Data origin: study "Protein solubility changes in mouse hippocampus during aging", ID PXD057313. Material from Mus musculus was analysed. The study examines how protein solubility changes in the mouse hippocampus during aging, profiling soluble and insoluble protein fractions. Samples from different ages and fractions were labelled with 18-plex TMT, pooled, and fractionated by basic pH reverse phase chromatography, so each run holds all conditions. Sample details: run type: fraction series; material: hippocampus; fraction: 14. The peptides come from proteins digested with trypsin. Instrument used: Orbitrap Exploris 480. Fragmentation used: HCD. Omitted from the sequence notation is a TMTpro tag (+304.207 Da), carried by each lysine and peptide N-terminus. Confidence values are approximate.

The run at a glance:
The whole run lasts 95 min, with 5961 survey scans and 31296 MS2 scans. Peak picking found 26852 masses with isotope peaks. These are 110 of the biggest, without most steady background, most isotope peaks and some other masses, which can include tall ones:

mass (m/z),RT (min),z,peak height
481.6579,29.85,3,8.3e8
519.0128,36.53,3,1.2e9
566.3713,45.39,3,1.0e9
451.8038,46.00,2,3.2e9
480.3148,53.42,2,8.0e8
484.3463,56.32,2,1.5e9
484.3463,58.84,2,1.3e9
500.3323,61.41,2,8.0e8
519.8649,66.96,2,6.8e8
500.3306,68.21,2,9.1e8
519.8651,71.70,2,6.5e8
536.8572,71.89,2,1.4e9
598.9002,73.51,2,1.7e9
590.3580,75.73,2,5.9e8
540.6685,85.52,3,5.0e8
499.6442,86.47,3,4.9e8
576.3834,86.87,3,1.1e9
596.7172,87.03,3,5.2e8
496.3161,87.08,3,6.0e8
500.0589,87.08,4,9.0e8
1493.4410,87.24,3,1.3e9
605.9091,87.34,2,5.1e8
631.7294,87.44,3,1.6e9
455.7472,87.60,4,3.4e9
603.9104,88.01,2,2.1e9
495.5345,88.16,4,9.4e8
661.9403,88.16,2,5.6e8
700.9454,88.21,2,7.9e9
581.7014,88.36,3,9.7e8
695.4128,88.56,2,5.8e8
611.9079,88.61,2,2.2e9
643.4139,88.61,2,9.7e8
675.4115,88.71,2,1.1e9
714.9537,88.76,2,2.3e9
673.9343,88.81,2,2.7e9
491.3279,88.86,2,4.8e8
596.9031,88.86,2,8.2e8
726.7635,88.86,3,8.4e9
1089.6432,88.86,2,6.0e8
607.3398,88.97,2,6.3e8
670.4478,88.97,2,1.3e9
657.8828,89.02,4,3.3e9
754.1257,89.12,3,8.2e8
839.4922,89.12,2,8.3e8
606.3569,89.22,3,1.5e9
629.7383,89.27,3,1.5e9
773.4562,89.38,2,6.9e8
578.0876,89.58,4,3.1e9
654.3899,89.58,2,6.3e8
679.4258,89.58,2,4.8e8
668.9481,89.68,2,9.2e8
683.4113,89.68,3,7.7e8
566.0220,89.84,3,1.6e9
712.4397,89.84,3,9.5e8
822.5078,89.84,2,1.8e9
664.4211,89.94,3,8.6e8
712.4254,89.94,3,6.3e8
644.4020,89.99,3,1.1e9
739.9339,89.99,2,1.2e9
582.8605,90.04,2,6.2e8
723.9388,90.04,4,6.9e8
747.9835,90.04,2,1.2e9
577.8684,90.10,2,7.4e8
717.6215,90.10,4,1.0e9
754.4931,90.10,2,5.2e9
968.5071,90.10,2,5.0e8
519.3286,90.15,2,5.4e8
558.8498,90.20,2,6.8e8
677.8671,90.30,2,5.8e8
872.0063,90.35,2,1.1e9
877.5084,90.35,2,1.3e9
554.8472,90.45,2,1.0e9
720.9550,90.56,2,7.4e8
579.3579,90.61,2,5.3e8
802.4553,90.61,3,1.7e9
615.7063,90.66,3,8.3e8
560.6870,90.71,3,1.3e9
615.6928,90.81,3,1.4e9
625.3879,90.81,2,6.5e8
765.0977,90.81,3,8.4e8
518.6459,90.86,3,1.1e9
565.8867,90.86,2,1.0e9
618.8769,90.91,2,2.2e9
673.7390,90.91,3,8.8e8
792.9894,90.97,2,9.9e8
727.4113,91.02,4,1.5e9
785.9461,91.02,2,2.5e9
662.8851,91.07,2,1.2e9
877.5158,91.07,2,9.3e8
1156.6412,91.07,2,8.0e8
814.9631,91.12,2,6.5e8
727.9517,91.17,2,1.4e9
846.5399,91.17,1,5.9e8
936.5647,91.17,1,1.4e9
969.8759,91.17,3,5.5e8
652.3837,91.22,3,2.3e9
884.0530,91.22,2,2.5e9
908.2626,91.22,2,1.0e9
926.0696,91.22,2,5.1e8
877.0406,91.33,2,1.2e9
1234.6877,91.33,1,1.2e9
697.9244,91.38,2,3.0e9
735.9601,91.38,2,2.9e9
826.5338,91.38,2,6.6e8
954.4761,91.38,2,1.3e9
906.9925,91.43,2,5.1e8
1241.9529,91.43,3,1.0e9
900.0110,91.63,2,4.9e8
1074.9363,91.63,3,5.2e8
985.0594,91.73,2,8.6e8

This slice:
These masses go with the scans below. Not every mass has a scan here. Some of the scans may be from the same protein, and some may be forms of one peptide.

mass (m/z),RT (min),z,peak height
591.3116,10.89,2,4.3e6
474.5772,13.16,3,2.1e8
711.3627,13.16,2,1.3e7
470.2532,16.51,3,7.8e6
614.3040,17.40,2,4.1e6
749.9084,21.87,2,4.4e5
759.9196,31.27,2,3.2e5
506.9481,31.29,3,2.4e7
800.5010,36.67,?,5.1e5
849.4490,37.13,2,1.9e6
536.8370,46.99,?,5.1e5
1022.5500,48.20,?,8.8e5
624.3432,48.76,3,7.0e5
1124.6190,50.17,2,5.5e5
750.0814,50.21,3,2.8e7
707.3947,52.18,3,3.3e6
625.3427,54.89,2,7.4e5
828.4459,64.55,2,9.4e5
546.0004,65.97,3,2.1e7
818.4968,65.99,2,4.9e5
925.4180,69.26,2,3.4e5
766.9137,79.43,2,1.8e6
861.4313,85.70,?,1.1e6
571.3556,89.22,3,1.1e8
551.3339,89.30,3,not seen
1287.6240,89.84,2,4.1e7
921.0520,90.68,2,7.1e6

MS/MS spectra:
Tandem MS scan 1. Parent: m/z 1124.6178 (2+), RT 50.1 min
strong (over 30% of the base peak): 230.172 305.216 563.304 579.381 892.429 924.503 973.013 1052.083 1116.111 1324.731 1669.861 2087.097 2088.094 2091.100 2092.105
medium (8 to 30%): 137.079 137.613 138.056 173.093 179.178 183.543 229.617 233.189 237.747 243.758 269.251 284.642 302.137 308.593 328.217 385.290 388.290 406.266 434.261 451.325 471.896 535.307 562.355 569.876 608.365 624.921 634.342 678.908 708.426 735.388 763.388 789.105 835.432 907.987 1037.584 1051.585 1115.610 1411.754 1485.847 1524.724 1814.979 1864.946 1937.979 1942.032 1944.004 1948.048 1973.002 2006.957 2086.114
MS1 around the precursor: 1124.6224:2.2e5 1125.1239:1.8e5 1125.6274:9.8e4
What each peak is:
305.216 → cleaved tag
406.266 → a1
434.261 → b1
535.307 → a2
562.355 → y2-NH3
563.304 → b2
579.381 → y2
634.342 → b3
678.908 → y6 2+
708.426 → y3
735.388 → a4
763.388 → b4
835.432 → b9 2+
892.429 → b5
907.987 → y10 2+
924.503 → y5
1051.585 → b10 2+
1052.083 → b10 2+ isotope
1115.610 → parent-H2O 2+
1116.111 → parent-NH3 2+
1324.731 → b6
1411.754 → b7
1485.847 → y7
1669.861 → b9
1814.979 → y10
Possible identities:
1. EEAEEKSEEKQ	very strong
Source protein: Ran-specific GTPase-activating protein (Ranbp1, P34022)

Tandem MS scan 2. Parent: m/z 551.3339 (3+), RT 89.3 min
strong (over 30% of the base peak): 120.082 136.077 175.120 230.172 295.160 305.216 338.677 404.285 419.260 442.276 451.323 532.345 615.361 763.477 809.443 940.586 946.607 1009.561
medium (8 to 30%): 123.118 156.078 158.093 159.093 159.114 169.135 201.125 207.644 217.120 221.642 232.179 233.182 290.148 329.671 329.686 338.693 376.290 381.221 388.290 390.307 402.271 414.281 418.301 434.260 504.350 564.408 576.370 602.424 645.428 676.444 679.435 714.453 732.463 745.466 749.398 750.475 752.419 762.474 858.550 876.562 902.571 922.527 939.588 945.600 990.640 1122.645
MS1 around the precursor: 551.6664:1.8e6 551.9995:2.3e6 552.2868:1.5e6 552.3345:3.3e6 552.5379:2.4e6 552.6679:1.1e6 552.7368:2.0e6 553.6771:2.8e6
What each peak is:
221.642 → b1 2+
295.160 → b2 2+
305.216 → cleaved tag
329.671 → b3-H2O 2+
338.677 → b3 2+
414.281 → a1
442.276 → b1
451.323 → y1
532.345 → y7 2+
564.408 → y2
679.435 → y3
732.463 → y4-H2O
750.475 → y4
Possible identities:
1. HM(+15.99)SLLADLK	very strong
Source protein: Phosphodiesterase (Pde4b, B1AWC9)

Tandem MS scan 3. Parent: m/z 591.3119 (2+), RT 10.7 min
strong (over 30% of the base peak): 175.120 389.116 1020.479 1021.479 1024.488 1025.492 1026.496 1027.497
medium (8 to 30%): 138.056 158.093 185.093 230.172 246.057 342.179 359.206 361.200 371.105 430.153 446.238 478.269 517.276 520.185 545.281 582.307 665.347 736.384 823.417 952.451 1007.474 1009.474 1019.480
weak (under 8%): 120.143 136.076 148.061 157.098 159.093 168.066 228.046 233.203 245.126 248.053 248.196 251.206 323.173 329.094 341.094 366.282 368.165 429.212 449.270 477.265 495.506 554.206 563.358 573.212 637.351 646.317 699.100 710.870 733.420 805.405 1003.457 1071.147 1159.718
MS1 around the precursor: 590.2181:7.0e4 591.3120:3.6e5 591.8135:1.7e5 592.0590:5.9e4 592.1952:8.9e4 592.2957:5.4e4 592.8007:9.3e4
What each peak is:
158.093 → y1-NH3
175.120 → y1
245.126 → y2-NH3
342.179 → y3-NH3
359.206 → y3
429.212 → y4-NH3
446.238 → y4
449.270 → b2
517.276 → y5
582.307 → parent-H2O 2+
637.351 → a4
646.317 → y6
665.347 → b4
736.384 → b5
805.405 → b6-H2O
823.417 → b6
Possible identities:
1. GSSEASPSR	very strong
Source protein: Voltage-dependent calcium channel gamma-8 subunit (Cacng8, Q8VHW2)

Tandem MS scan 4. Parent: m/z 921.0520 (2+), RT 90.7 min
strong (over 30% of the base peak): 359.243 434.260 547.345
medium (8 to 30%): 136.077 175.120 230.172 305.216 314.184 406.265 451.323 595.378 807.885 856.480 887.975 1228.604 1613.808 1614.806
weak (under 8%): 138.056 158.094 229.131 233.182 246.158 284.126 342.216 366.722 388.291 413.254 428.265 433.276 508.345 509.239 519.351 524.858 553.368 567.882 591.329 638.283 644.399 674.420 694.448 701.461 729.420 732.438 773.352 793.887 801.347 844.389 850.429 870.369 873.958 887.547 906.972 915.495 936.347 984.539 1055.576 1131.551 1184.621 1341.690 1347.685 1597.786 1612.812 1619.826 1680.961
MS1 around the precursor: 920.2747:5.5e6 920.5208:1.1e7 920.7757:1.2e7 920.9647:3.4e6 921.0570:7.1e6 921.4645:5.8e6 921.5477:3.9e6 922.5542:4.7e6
What each peak is:
305.216 → cleaved tag
433.276 → b1
451.323 → y1
674.420 → b3
694.448 → y4
Possible identities:
1. QQLMTQISGVK	strong
Source protein: Phosphodiesterase (Pde4b, B1AWC9)

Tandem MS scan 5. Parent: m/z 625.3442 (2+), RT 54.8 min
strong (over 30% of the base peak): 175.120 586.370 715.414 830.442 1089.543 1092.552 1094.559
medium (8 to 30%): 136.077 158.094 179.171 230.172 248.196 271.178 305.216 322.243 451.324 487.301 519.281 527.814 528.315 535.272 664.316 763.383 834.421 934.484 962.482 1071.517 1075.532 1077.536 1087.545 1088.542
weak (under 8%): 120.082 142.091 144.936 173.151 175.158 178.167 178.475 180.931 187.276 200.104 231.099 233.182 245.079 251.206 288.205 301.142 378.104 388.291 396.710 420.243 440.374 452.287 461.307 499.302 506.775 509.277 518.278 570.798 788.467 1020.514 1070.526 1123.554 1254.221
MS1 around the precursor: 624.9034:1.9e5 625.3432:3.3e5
What each peak is:
158.094 → y1-NH3
175.120 → y1
271.178 → y2-NH3
288.205 → y2
305.216 → cleaved tag
420.243 → b1
487.301 → y4
535.272 → b2
586.370 → y5
664.316 → b3
715.414 → y6
763.383 → b4
830.442 → y7
834.421 → b5
934.484 → a6
962.482 → b6
Possible identities:
1. DDEVAQLR	very strong
Source protein: L-lactate dehydrogenase B chain (Ldhb, P16125)

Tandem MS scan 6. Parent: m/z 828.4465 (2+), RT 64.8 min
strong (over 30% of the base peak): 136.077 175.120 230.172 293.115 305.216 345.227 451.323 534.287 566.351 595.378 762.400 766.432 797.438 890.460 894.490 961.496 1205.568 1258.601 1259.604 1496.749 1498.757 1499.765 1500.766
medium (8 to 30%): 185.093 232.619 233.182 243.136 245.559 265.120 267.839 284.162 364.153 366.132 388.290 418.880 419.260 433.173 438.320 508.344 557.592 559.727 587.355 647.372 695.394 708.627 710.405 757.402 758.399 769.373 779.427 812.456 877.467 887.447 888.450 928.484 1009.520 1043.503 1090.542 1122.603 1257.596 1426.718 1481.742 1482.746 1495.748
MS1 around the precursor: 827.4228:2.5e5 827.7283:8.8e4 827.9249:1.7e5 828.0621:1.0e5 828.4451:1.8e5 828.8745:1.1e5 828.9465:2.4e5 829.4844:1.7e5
What each peak is:
305.216 → cleaved tag
419.260 → b1
451.323 → y1
534.287 → b2
566.351 → y2
647.372 → b3
695.394 → y3
762.400 → b4
766.432 → y4
877.467 → y5-NH3
890.460 → b5
894.490 → y5
961.496 → b6
1009.520 → y6
1090.542 → b7
1122.603 → y7
1205.568 → b8
Possible identities:
1. NDLDQAEDK	very strong
Source protein: Isoform 3 of Rab GTPase-activating protein 1-like (Rabgap1l, A6H6A9-3) (or a close relative)

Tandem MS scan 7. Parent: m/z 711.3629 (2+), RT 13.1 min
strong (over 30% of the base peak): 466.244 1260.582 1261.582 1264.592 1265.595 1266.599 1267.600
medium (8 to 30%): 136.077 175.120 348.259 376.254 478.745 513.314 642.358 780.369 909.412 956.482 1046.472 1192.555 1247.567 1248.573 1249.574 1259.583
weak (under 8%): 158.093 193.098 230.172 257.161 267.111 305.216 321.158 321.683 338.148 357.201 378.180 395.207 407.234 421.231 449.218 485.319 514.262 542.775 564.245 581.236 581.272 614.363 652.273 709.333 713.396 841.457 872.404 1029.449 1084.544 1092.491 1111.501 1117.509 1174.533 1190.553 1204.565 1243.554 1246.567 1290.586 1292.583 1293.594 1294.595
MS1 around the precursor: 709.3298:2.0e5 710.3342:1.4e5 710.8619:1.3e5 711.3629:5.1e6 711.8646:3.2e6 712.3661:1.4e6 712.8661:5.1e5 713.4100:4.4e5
What each peak is:
136.077 → Imm-Y
158.093 → y1-NH3
175.120 → y1
267.111 → int. HE
305.216 → cleaved tag
321.158 → y2-NH3
338.148 → int. HEA
348.259 → a1
376.254 → b1
378.180 → y3-NH3
395.207 → y3
421.231 → b5 2+
449.218 → y4-NH3
466.244 → y4
478.745 → b6 2+
485.319 → a2
513.314 → b2
514.262 → b7 2+
542.775 → b8 2+
564.245 → y5-NH3
581.272 → y5
614.363 → a3
642.358 → b3
709.333 → y6
713.396 → b4
780.369 → y7
841.457 → b5
909.412 → y8
956.482 → b6
1029.449 → y9-NH3
1046.472 → y9
1084.544 → b8
Possible identities:
1. AHEAQDAGYR	very strong
Source protein: Serine/threonine-protein phosphatase 2B catalytic subunit beta isoform (Ppp3cb, P48453) (or a close relative)

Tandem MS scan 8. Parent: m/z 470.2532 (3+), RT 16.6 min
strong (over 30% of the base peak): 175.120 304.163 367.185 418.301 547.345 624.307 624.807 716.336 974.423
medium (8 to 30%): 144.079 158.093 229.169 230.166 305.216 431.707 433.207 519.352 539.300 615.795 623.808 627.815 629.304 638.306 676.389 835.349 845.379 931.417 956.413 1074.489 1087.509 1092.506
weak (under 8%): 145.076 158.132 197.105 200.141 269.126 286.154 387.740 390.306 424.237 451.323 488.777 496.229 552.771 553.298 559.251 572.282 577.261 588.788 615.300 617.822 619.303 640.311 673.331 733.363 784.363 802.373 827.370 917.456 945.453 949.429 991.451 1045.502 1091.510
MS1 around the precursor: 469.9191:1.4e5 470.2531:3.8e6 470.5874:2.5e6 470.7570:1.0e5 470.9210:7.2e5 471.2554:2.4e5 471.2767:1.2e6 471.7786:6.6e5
What each peak is:
158.093 → y1-NH3
175.120 → y1
286.154 → y2-H2O
304.163 → y2
305.216 → cleaved tag
367.185 → y6 2+
390.306 → a1
418.301 → b1
431.707 → y7 2+
433.207 → y3
488.777 → b6 2+
496.229 → y8 2+
519.352 → a2
547.345 → b2
553.298 → b7 2+
572.282 → y4-NH3
617.822 → b8 2+
629.304 → y5-NH3
676.389 → b3
716.336 → y6-NH3
733.363 → y6
845.379 → y7-NH3
974.423 → y8-NH3
991.451 → y8
Possible identities:
1. LEESGREER	very strong
Source protein: Kinesin-like protein KIF21A (Kif21a, Q9QXL2)

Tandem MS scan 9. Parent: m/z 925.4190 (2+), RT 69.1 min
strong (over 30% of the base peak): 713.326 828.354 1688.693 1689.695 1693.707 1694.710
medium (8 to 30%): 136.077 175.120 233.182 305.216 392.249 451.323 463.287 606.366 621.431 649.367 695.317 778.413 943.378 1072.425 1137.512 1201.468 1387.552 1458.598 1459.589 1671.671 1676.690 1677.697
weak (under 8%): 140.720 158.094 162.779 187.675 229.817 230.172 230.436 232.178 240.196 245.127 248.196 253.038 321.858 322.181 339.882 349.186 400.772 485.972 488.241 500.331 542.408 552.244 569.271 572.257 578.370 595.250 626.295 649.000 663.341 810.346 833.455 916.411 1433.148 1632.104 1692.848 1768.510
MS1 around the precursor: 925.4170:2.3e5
What each peak is:
136.077 → Imm-Y
158.094 → y1-NH3
175.120 → y1
245.127 → y2-NH3
305.216 → cleaved tag
349.186 → y3
392.249 → b1
463.287 → b2
552.244 → y5-NH3
569.271 → y5
626.295 → y6
649.367 → b3
695.317 → y7-H2O
713.326 → y7
778.413 → b4
810.346 → y8-H2O
828.354 → y8
916.411 → parent-H2O 2+
943.378 → y9
1072.425 → y10
1137.512 → b7
1201.468 → y11
1387.552 → y12
1458.598 → y13
1459.589 → y13 isotope
Possible identities:
1. SAWEEDDSGYGSSR	very strong
Source protein: Pre-mRNA-splicing factor ATP-dependent RNA helicase PRP16 (Dhx38, Q80X98)

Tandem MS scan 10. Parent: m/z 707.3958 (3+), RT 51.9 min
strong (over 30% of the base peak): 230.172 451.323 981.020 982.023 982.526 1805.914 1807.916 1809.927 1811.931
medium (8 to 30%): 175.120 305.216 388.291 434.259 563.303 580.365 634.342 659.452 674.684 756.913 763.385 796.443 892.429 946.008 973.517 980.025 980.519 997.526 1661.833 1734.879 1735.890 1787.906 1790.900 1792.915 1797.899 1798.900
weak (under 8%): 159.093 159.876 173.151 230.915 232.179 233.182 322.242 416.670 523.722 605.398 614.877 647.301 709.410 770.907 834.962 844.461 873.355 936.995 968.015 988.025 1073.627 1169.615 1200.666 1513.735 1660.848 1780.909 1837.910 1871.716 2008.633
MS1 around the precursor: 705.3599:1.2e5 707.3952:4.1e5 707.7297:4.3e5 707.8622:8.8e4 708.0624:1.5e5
Against scan 1, this peptide measures about 128.06 Da lighter. The peaks in common include scan 1's b1, b2, b3, b4 and b5. Shifted by that mass, divided by the ion's charge: scan 1's y2 to 451.323 (y1 here), y3 to 580.365 (y2 here), y5 to 796.443 (y4 here), y6 2+ to 614.877 (y5 2+ here).
What each peak is:
305.216 → cleaved tag
434.259 → b1
451.323 → y1
563.303 → b2
580.365 → y2
614.877 → y5 2+
634.342 → b3
709.410 → y3
763.385 → b4
770.907 → b8 2+
796.443 → y4
834.962 → y9-H2O 2+
892.429 → b5
Possible identities:
1. EEAEEKSEEK	very strong
Source protein: Ran-specific GTPase-activating protein (Ranbp1, P34022)

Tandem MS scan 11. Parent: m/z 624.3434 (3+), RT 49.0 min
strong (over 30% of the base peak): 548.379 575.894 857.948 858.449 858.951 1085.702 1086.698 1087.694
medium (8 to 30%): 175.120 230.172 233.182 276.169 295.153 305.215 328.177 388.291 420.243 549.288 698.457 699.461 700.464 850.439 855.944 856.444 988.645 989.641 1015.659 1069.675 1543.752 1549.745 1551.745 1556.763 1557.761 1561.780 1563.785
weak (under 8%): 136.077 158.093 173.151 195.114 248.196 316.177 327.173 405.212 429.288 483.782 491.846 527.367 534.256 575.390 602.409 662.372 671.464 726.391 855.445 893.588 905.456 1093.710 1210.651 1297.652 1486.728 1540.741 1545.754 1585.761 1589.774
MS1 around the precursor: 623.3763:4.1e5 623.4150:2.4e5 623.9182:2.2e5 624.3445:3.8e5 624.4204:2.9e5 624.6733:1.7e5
What each peak is:
158.093 → y1-NH3
175.120 → y1
276.169 → y2
305.215 → cleaved tag
405.212 → y3
420.243 → b1
483.782 → y5 2+
534.256 → y4
549.288 → b2
662.372 → b3
726.391 → y9 2+
905.456 → b5
Possible identities:
1. DELNEKEETR	strong
Source protein: Retinaldehyde-binding protein 1 (Rlbp1, Q9Z275)

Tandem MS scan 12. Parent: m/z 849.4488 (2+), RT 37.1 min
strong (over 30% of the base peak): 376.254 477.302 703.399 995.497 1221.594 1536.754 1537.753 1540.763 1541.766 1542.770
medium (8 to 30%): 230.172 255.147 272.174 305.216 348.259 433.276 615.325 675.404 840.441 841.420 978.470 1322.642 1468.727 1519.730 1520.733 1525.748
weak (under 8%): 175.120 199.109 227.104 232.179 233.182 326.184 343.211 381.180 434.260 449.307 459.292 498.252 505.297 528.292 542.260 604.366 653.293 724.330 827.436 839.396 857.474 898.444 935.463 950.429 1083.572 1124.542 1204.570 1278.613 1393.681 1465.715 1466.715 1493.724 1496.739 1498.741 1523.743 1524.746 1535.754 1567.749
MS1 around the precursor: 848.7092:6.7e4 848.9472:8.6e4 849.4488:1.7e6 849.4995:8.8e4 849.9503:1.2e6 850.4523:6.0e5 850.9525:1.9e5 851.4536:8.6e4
What each peak is:
175.120 → y1
199.109 → int. TP
227.104 → int. PE
255.147 → y2-NH3
272.174 → y2
305.216 → cleaved tag
326.184 → y3-NH3
343.211 → y3
348.259 → a1
376.254 → b1
381.180 → int. PEPG
449.307 → a2
459.292 → b2-H2O
477.302 → b2
498.252 → y10 2+
528.292 → y5
615.325 → y6
675.404 → a4
703.399 → b4
840.441 → parent-H2O 2+
841.420 → y8
857.474 → b6
898.444 → y9
978.470 → y10-NH3
995.497 → y10
1083.572 → b8
1124.542 → y11
1204.570 → y12-NH3
1221.594 → y12
1322.642 → y13
Possible identities:
1. ATPEPGPESGQAPR	very strong
Source protein: C2 calcium-dependent domain-containing protein 4C (C2cd4c, Q5HZI2)

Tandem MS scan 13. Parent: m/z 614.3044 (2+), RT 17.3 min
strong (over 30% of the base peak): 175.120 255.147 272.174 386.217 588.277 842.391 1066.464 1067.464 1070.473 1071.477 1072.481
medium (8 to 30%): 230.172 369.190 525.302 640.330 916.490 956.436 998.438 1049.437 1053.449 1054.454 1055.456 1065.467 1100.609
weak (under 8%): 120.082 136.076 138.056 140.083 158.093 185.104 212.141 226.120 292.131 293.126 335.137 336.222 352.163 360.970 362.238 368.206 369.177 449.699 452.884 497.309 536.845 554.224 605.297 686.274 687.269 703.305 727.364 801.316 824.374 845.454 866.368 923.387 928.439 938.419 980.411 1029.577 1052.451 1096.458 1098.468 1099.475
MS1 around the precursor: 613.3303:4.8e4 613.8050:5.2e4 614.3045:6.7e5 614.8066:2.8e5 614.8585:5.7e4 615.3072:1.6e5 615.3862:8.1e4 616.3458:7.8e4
What each peak is:
136.076 → Imm-Y
158.093 → y1-NH3
175.120 → y1
255.147 → y2-NH3
272.174 → y2
362.238 → b1
368.206 → y3-H2O
369.190 → y3-NH3
386.217 → y3
497.309 → a2
525.302 → b2
588.277 → y5
605.297 → parent-H2O 2+
640.330 → b3
686.274 → y6-NH3
703.305 → y6
727.364 → b4
824.374 → b5-H2O
842.391 → b5
866.368 → y7
928.439 → a6
938.419 → b6-H2O
956.436 → b6
Possible identities:
1. GYDSDNPR	very strong
Source protein: Methylmalonyl-CoA mutase, mitochondrial (Mmut, P16332)

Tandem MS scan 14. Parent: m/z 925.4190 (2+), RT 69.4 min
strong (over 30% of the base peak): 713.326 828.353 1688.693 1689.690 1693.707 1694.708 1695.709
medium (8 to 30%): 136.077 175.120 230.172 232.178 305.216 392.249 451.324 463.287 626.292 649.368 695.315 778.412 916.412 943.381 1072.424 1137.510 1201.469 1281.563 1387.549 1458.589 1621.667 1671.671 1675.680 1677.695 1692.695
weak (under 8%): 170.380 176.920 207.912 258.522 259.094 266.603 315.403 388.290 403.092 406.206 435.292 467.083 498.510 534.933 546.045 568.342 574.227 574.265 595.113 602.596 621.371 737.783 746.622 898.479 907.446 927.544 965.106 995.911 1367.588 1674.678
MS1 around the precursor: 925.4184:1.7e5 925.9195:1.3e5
Same precursor as scan 9 and at about the same time. Recurring here: that scan's y6, y7, y8, y9, y10, y11, y12 and y13.
What each peak is:
136.077 → Imm-Y
175.120 → y1
259.094 → int. EE
305.216 → cleaved tag
392.249 → b1
406.206 → y4
435.292 → a2
463.287 → b2
621.371 → a3
626.292 → y6
649.368 → b3
695.315 → y7-H2O
713.326 → y7
778.412 → b4
828.353 → y8
907.446 → b5
916.412 → parent-H2O 2+
943.381 → y9
1072.424 → y10
1137.510 → b7
1201.469 → y11
1281.563 → b9
1387.549 → y12
1458.589 → y13
Possible identities:
1. SAWEEDDSGYGSSR	very strong
Source protein: Pre-mRNA-splicing factor ATP-dependent RNA helicase PRP16 (Dhx38, Q80X98)

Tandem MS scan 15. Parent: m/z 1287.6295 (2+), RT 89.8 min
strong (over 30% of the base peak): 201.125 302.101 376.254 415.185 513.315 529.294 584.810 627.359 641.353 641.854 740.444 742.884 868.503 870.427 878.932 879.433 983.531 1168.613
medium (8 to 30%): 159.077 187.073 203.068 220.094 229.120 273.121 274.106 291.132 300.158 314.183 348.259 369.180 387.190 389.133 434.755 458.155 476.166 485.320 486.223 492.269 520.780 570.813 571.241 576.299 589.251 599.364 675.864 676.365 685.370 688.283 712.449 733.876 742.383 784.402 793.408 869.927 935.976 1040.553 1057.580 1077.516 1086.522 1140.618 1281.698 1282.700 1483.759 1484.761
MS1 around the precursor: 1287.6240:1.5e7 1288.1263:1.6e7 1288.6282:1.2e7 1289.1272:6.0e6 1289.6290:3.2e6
What each peak is:
159.077 → int. TG
187.073 → int. GE
201.125 → int. LS
203.068 → y2-NH3
220.094 → y2
229.120 → int. DL
273.121 → y3-H2O
274.106 → y3-NH3
291.132 → y3
300.158 → int. LGE
302.101 → int. GED
348.259 → a1
376.254 → b1
387.190 → y4-NH3
389.133 → int. DTGD
415.185 → int. DLGE
485.320 → a2
513.315 → b2
599.364 → a3
627.359 → b3
688.283 → y7-NH3
712.449 → a4
733.876 → b11-NH3 2+
740.444 → b4
742.383 → b11 2+
742.884 → b11 2+ isotope
868.503 → b5
869.927 → b14-H2O 2+
870.427 → b14-NH3 2+
878.932 → b14 2+
879.433 → b14 2+ isotope
983.531 → b6
1040.553 → b7
1077.516 → b18-NH3 2+
1140.618 → a8
1168.613 → b8
1281.698 → b9
1282.700 → b9 isotope
1483.759 → b11
1484.761 → b11 isotope
Possible identities:
1. AHNLQDGQLSDTGDLGEDIASN	very strong
Source protein: Kinesin-like protein KIF21A (Kif21a, Q9QXL2)

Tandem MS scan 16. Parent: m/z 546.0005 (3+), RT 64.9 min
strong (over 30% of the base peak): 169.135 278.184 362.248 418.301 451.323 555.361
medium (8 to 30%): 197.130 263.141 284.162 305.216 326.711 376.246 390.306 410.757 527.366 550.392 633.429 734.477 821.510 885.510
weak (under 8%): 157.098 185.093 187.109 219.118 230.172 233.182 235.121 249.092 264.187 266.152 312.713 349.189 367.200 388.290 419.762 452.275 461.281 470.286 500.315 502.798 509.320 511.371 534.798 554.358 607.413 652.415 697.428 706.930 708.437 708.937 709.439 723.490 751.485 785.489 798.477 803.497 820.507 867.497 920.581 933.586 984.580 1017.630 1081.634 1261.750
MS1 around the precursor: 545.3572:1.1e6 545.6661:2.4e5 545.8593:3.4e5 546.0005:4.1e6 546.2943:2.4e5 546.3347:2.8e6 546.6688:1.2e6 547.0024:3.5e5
What each peak is:
169.135 → int. PV-CO
187.109 → int. VS
197.130 → int. PV
235.121 → int. HP
249.092 → int. TM(+15.99)
266.152 → int. PVS-H2O
278.184 → b2 2+
284.162 → int. PVS
305.216 → cleaved tag
326.711 → b3 2+
376.246 → b4 2+
390.306 → a1
410.757 → b5-H2O 2+
418.301 → b1
419.762 → b5 2+
451.323 → y1
461.281 → b6-H2O 2+
470.286 → b6 2+
527.366 → a2
534.798 → b7-H2O 2+
550.392 → y2
555.361 → b2
633.429 → y3-CH4SO
652.415 → b3
697.428 → y3
723.490 → a4
734.477 → y4-CH4SO
751.485 → b4
798.477 → y4
820.507 → b5-H2O
821.510 → y5-CH4SO
867.497 → y5-H2O
885.510 → y5
920.581 → y6-CH4SO
984.580 → y6
1017.630 → y7-CH4SO
1081.634 → y7
Possible identities:
1. IHPVSTM(+15.99)VK	very strong
Source protein: L-lactate dehydrogenase B chain (Ldhb, P16125)

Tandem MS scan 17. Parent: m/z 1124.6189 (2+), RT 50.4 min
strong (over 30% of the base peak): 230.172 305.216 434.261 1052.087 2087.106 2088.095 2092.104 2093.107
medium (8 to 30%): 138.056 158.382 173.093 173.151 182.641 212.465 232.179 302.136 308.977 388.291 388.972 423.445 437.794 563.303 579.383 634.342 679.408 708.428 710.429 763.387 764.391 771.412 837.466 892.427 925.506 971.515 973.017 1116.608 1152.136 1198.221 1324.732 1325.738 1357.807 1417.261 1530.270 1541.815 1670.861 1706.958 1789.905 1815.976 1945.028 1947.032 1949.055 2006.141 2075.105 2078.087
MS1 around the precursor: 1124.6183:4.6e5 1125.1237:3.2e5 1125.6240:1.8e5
The same precursor as scan 1 and at about the same time. Recurring here: that scan's b1, b2, b3, b4, b5, b6, y2 and y3.
What each peak is:
305.216 → cleaved tag
434.261 → b1
563.303 → b2
579.383 → y2
634.342 → b3
708.428 → y3
763.387 → b4
837.466 → y4
892.427 → b5
1324.732 → b6
1325.738 → b6 isotope
Possible identities:
1. EEAEEKSEEKQ	strong
Source protein: Ran-specific GTPase-activating protein (Ranbp1, P34022)

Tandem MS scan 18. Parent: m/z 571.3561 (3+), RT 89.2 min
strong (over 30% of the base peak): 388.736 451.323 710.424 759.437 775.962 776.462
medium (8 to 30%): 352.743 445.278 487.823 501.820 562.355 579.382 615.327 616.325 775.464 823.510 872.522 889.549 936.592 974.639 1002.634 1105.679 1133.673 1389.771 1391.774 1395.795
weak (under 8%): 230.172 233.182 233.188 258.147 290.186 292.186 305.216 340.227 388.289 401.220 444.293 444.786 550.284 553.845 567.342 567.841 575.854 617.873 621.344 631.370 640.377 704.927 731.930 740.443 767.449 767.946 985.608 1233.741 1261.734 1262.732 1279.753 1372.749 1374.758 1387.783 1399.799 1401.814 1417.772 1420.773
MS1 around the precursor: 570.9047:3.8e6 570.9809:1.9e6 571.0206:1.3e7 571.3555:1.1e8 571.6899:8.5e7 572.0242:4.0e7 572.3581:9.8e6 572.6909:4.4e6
What each peak is:
305.216 → cleaved tag
388.736 → b4 2+
445.278 → b5 2+
451.323 → y1
501.820 → b6 2+
562.355 → y2-NH3
567.342 → b7 2+
567.841 → b7 2+ isotope
579.382 → y2
631.370 → b8 2+
710.424 → y3
759.437 → b4-NH3
776.462 → b4
823.510 → y4
872.522 → b5-NH3
889.549 → b5
936.592 → y5
974.639 → a6
985.608 → b6-NH3
1002.634 → b6
1105.679 → a7
1133.673 → b7
1233.741 → a8
1261.734 → b8
1262.732 → b8 isotope
Possible identities:
1. RVTDIIMQK	very strong
Source protein: Kinesin-like protein KIF21A (Kif21a, Q9QXL2)

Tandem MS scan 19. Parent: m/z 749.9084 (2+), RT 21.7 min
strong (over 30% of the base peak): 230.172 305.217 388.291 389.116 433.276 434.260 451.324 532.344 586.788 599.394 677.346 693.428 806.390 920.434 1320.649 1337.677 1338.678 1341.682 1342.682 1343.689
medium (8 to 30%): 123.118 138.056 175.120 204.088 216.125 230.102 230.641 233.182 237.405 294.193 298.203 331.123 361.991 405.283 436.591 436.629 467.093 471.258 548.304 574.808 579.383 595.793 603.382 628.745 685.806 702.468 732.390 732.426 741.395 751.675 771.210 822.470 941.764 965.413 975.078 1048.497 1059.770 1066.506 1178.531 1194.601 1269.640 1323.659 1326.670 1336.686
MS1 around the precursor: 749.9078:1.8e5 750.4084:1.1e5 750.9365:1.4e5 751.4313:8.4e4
What each peak is:
305.217 → cleaved tag
434.260 → b1
451.324 → y1
548.304 → b2
579.383 → y2
677.346 → b3
693.428 → y3
741.395 → parent-NH3 2+
806.390 → b4
822.470 → y4
920.434 → b5
1048.497 → b6
Possible identities:
1. ENEENQK	very strong
Source protein: E3 ubiquitin-protein ligase RNF34 (Rnf34, Q99KR6)

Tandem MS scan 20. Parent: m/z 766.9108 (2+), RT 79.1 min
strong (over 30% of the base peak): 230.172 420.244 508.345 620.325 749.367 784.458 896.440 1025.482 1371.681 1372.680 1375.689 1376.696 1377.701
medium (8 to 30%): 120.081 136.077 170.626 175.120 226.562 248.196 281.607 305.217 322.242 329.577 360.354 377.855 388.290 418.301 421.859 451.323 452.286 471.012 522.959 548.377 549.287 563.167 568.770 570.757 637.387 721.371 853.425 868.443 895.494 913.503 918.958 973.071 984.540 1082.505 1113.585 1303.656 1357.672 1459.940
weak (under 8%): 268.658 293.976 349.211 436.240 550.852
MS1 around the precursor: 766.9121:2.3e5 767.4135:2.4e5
What each peak is:
120.081 → Imm-F
305.217 → cleaved tag
420.244 → b1
451.323 → y1
508.345 → y2
549.287 → b2
620.325 → b3
637.387 → y3
721.371 → a4
749.367 → b4
784.458 → y4
868.443 → a5
895.494 → y5-H2O
896.440 → b5
913.503 → y5
984.540 → y6
1025.482 → b6
1082.505 → b7
1113.585 → y7
Possible identities:
1. DEAEFEGK	very strong
Source protein: Queuosine 5'-phosphate N-glycosylase/hydrolase (QNG1, G3X8U3)

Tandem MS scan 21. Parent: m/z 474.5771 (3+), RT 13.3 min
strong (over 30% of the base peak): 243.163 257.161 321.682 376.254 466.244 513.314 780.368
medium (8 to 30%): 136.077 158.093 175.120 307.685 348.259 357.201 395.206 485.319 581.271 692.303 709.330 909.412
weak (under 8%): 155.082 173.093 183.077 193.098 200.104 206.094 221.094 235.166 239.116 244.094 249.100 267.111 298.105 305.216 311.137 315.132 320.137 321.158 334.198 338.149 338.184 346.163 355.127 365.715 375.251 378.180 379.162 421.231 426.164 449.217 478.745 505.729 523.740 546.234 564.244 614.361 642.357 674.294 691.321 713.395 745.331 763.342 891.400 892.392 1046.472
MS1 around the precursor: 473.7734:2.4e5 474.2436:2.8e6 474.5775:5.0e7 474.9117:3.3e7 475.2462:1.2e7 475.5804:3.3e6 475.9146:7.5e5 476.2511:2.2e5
The same neutral mass as scan 7, at another charge and at about the same time. Recurring here: that scan's y1, y3, y4, y5, y6, y7, y8 and y9.
What each peak is:
136.077 → Imm-Y
158.093 → y1-NH3
175.120 → y1
193.098 → int. GY-CO
200.104 → int. AQ
221.094 → int. GY
239.116 → int. HE-CO
244.094 → int. QD
249.100 → int. HE-H2O
257.161 → b2 2+
267.111 → int. HE
305.216 → cleaved tag
315.132 → int. AQD
320.137 → int. HEA-H2O
321.158 → y2-NH3
321.682 → b3 2+
338.149 → int. HEA
338.184 → y2
346.163 → y6-H2O 2+
348.259 → a1
357.201 → b4 2+
376.254 → b1
378.180 → y3-NH3
395.206 → y3
421.231 → b5 2+
449.217 → y4-NH3
466.244 → y4
478.745 → b6 2+
485.319 → a2
513.314 → b2
523.740 → y9 2+
564.244 → y5-NH3
581.271 → y5
614.361 → a3
642.357 → b3
691.321 → y6-H2O
692.303 → y6-NH3
709.330 → y6
713.395 → b4
763.342 → y7-NH3
780.368 → y7
891.400 → y8-H2O
892.392 → y8-NH3
909.412 → y8
1046.472 → y9
Possible identities:
1. AHEAQDAGYR	very strong
Source protein: Serine/threonine-protein phosphatase 2B catalytic subunit beta isoform (Ppp3cb, P48453) (or a close relative)

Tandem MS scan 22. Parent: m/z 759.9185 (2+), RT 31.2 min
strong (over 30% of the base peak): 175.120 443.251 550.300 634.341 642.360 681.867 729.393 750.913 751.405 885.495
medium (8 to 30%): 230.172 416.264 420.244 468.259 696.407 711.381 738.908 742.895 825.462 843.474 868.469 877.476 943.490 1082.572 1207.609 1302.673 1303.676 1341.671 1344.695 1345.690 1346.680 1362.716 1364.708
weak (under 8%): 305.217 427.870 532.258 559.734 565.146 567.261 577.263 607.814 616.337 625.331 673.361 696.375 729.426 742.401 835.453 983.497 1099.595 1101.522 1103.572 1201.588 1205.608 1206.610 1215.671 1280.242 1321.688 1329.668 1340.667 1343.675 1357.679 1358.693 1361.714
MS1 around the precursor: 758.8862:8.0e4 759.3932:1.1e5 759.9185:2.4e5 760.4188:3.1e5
What each peak is:
175.120 → y1
305.217 → cleaved tag
416.264 → y3
420.244 → b1
443.251 → y7 2+
550.300 → y9 2+
625.331 → y5-NH3
634.341 → b3
642.360 → y5
750.913 → parent-H2O 2+
751.405 → parent-NH3 2+
868.469 → y7-NH3
877.476 → b5
885.495 → y7
983.497 → y8-NH3
1082.572 → y9-NH3
1099.595 → y9
1103.572 → b7
Possible identities:
1. DVDSRPEIQR	strong
Source protein: CKLF-like MARVEL transmembrane domain-containing protein 4 (Cmtm4, Q8CJ61)

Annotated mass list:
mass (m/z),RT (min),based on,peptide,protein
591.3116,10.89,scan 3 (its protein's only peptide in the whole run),GSSEASPSR,Cacng8 (rests on one peptide)
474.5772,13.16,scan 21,AHEAQDAGYR,Ppp3cb (or a close relative)
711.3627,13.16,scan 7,AHEAQDAGYR,Ppp3cb (or a close relative)
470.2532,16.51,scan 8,LEESGREER,Kif21a
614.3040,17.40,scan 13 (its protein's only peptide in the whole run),GYDSDNPR,Mmut (rests on one peptide)
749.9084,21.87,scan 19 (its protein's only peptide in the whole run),ENEENQK,Rnf34 (rests on one peptide)
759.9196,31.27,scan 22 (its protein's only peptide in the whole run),DVDSRPEIQR,Cmtm4 (rests on one peptide)
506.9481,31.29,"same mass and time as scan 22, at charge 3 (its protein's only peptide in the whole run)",DVDSRPEIQR,Cmtm4 (rests on one peptide)
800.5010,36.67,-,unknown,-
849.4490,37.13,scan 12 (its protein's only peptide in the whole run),ATPEPGPESGQAPR,C2cd4c (rests on one peptide)
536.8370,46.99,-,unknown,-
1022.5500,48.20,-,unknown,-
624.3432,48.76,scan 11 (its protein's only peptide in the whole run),DELNEKEETR,Rlbp1 (rests on one peptide)
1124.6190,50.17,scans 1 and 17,EEAEEKSEEKQ,Ranbp1
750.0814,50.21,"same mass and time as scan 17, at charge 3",EEAEEKSEEKQ,Ranbp1
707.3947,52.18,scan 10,EEAEEKSEEK,Ranbp1
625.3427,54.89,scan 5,DDEVAQLR,Ldhb
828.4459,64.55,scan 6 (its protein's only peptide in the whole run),NDLDQAEDK,Rabgap1l (or a close relative) (rests on one peptide)
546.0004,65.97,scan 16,IHPVSTM(+15.99)VK,Ldhb
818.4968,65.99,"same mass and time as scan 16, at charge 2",IHPVSTM(+15.99)VK,Ldhb
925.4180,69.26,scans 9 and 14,SAWEEDDSGYGSSR,Dhx38
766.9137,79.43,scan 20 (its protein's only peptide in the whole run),DEAEFEGK,QNG1 (rests on one peptide)
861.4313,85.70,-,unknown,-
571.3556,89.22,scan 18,RVTDIIMQK,Kif21a
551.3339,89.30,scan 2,HM(+15.99)SLLADLK,Pde4b
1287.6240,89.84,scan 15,AHNLQDGQLSDTGDLGEDIASN,Kif21a
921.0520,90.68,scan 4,QQLMTQISGVK,Pde4b

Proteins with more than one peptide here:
- Scans 1, 10 and 17: 2 peptides of Ran-specific GTPase-activating protein (Ranbp1, P34022). These scans cover residues 193-203 of its 203 residues.
- Scans 2 and 4: 2 peptides of Phosphodiesterase (Pde4b, B1AWC9). These scans cover residues 302-312 and 522-530 of its 736 residues.
- Scans 5 and 16: 2 peptides of L-lactate dehydrogenase B chain (Ldhb, P16125). These scans cover residues 271-279 and 311-318 of its 334 residues.
- Scans 8, 15 and 18: 3 peptides of Kinesin-like protein KIF21A (Kif21a, Q9QXL2). These scans cover residues 562-570, 931-939 and 1651-1672 of its 1672 residues.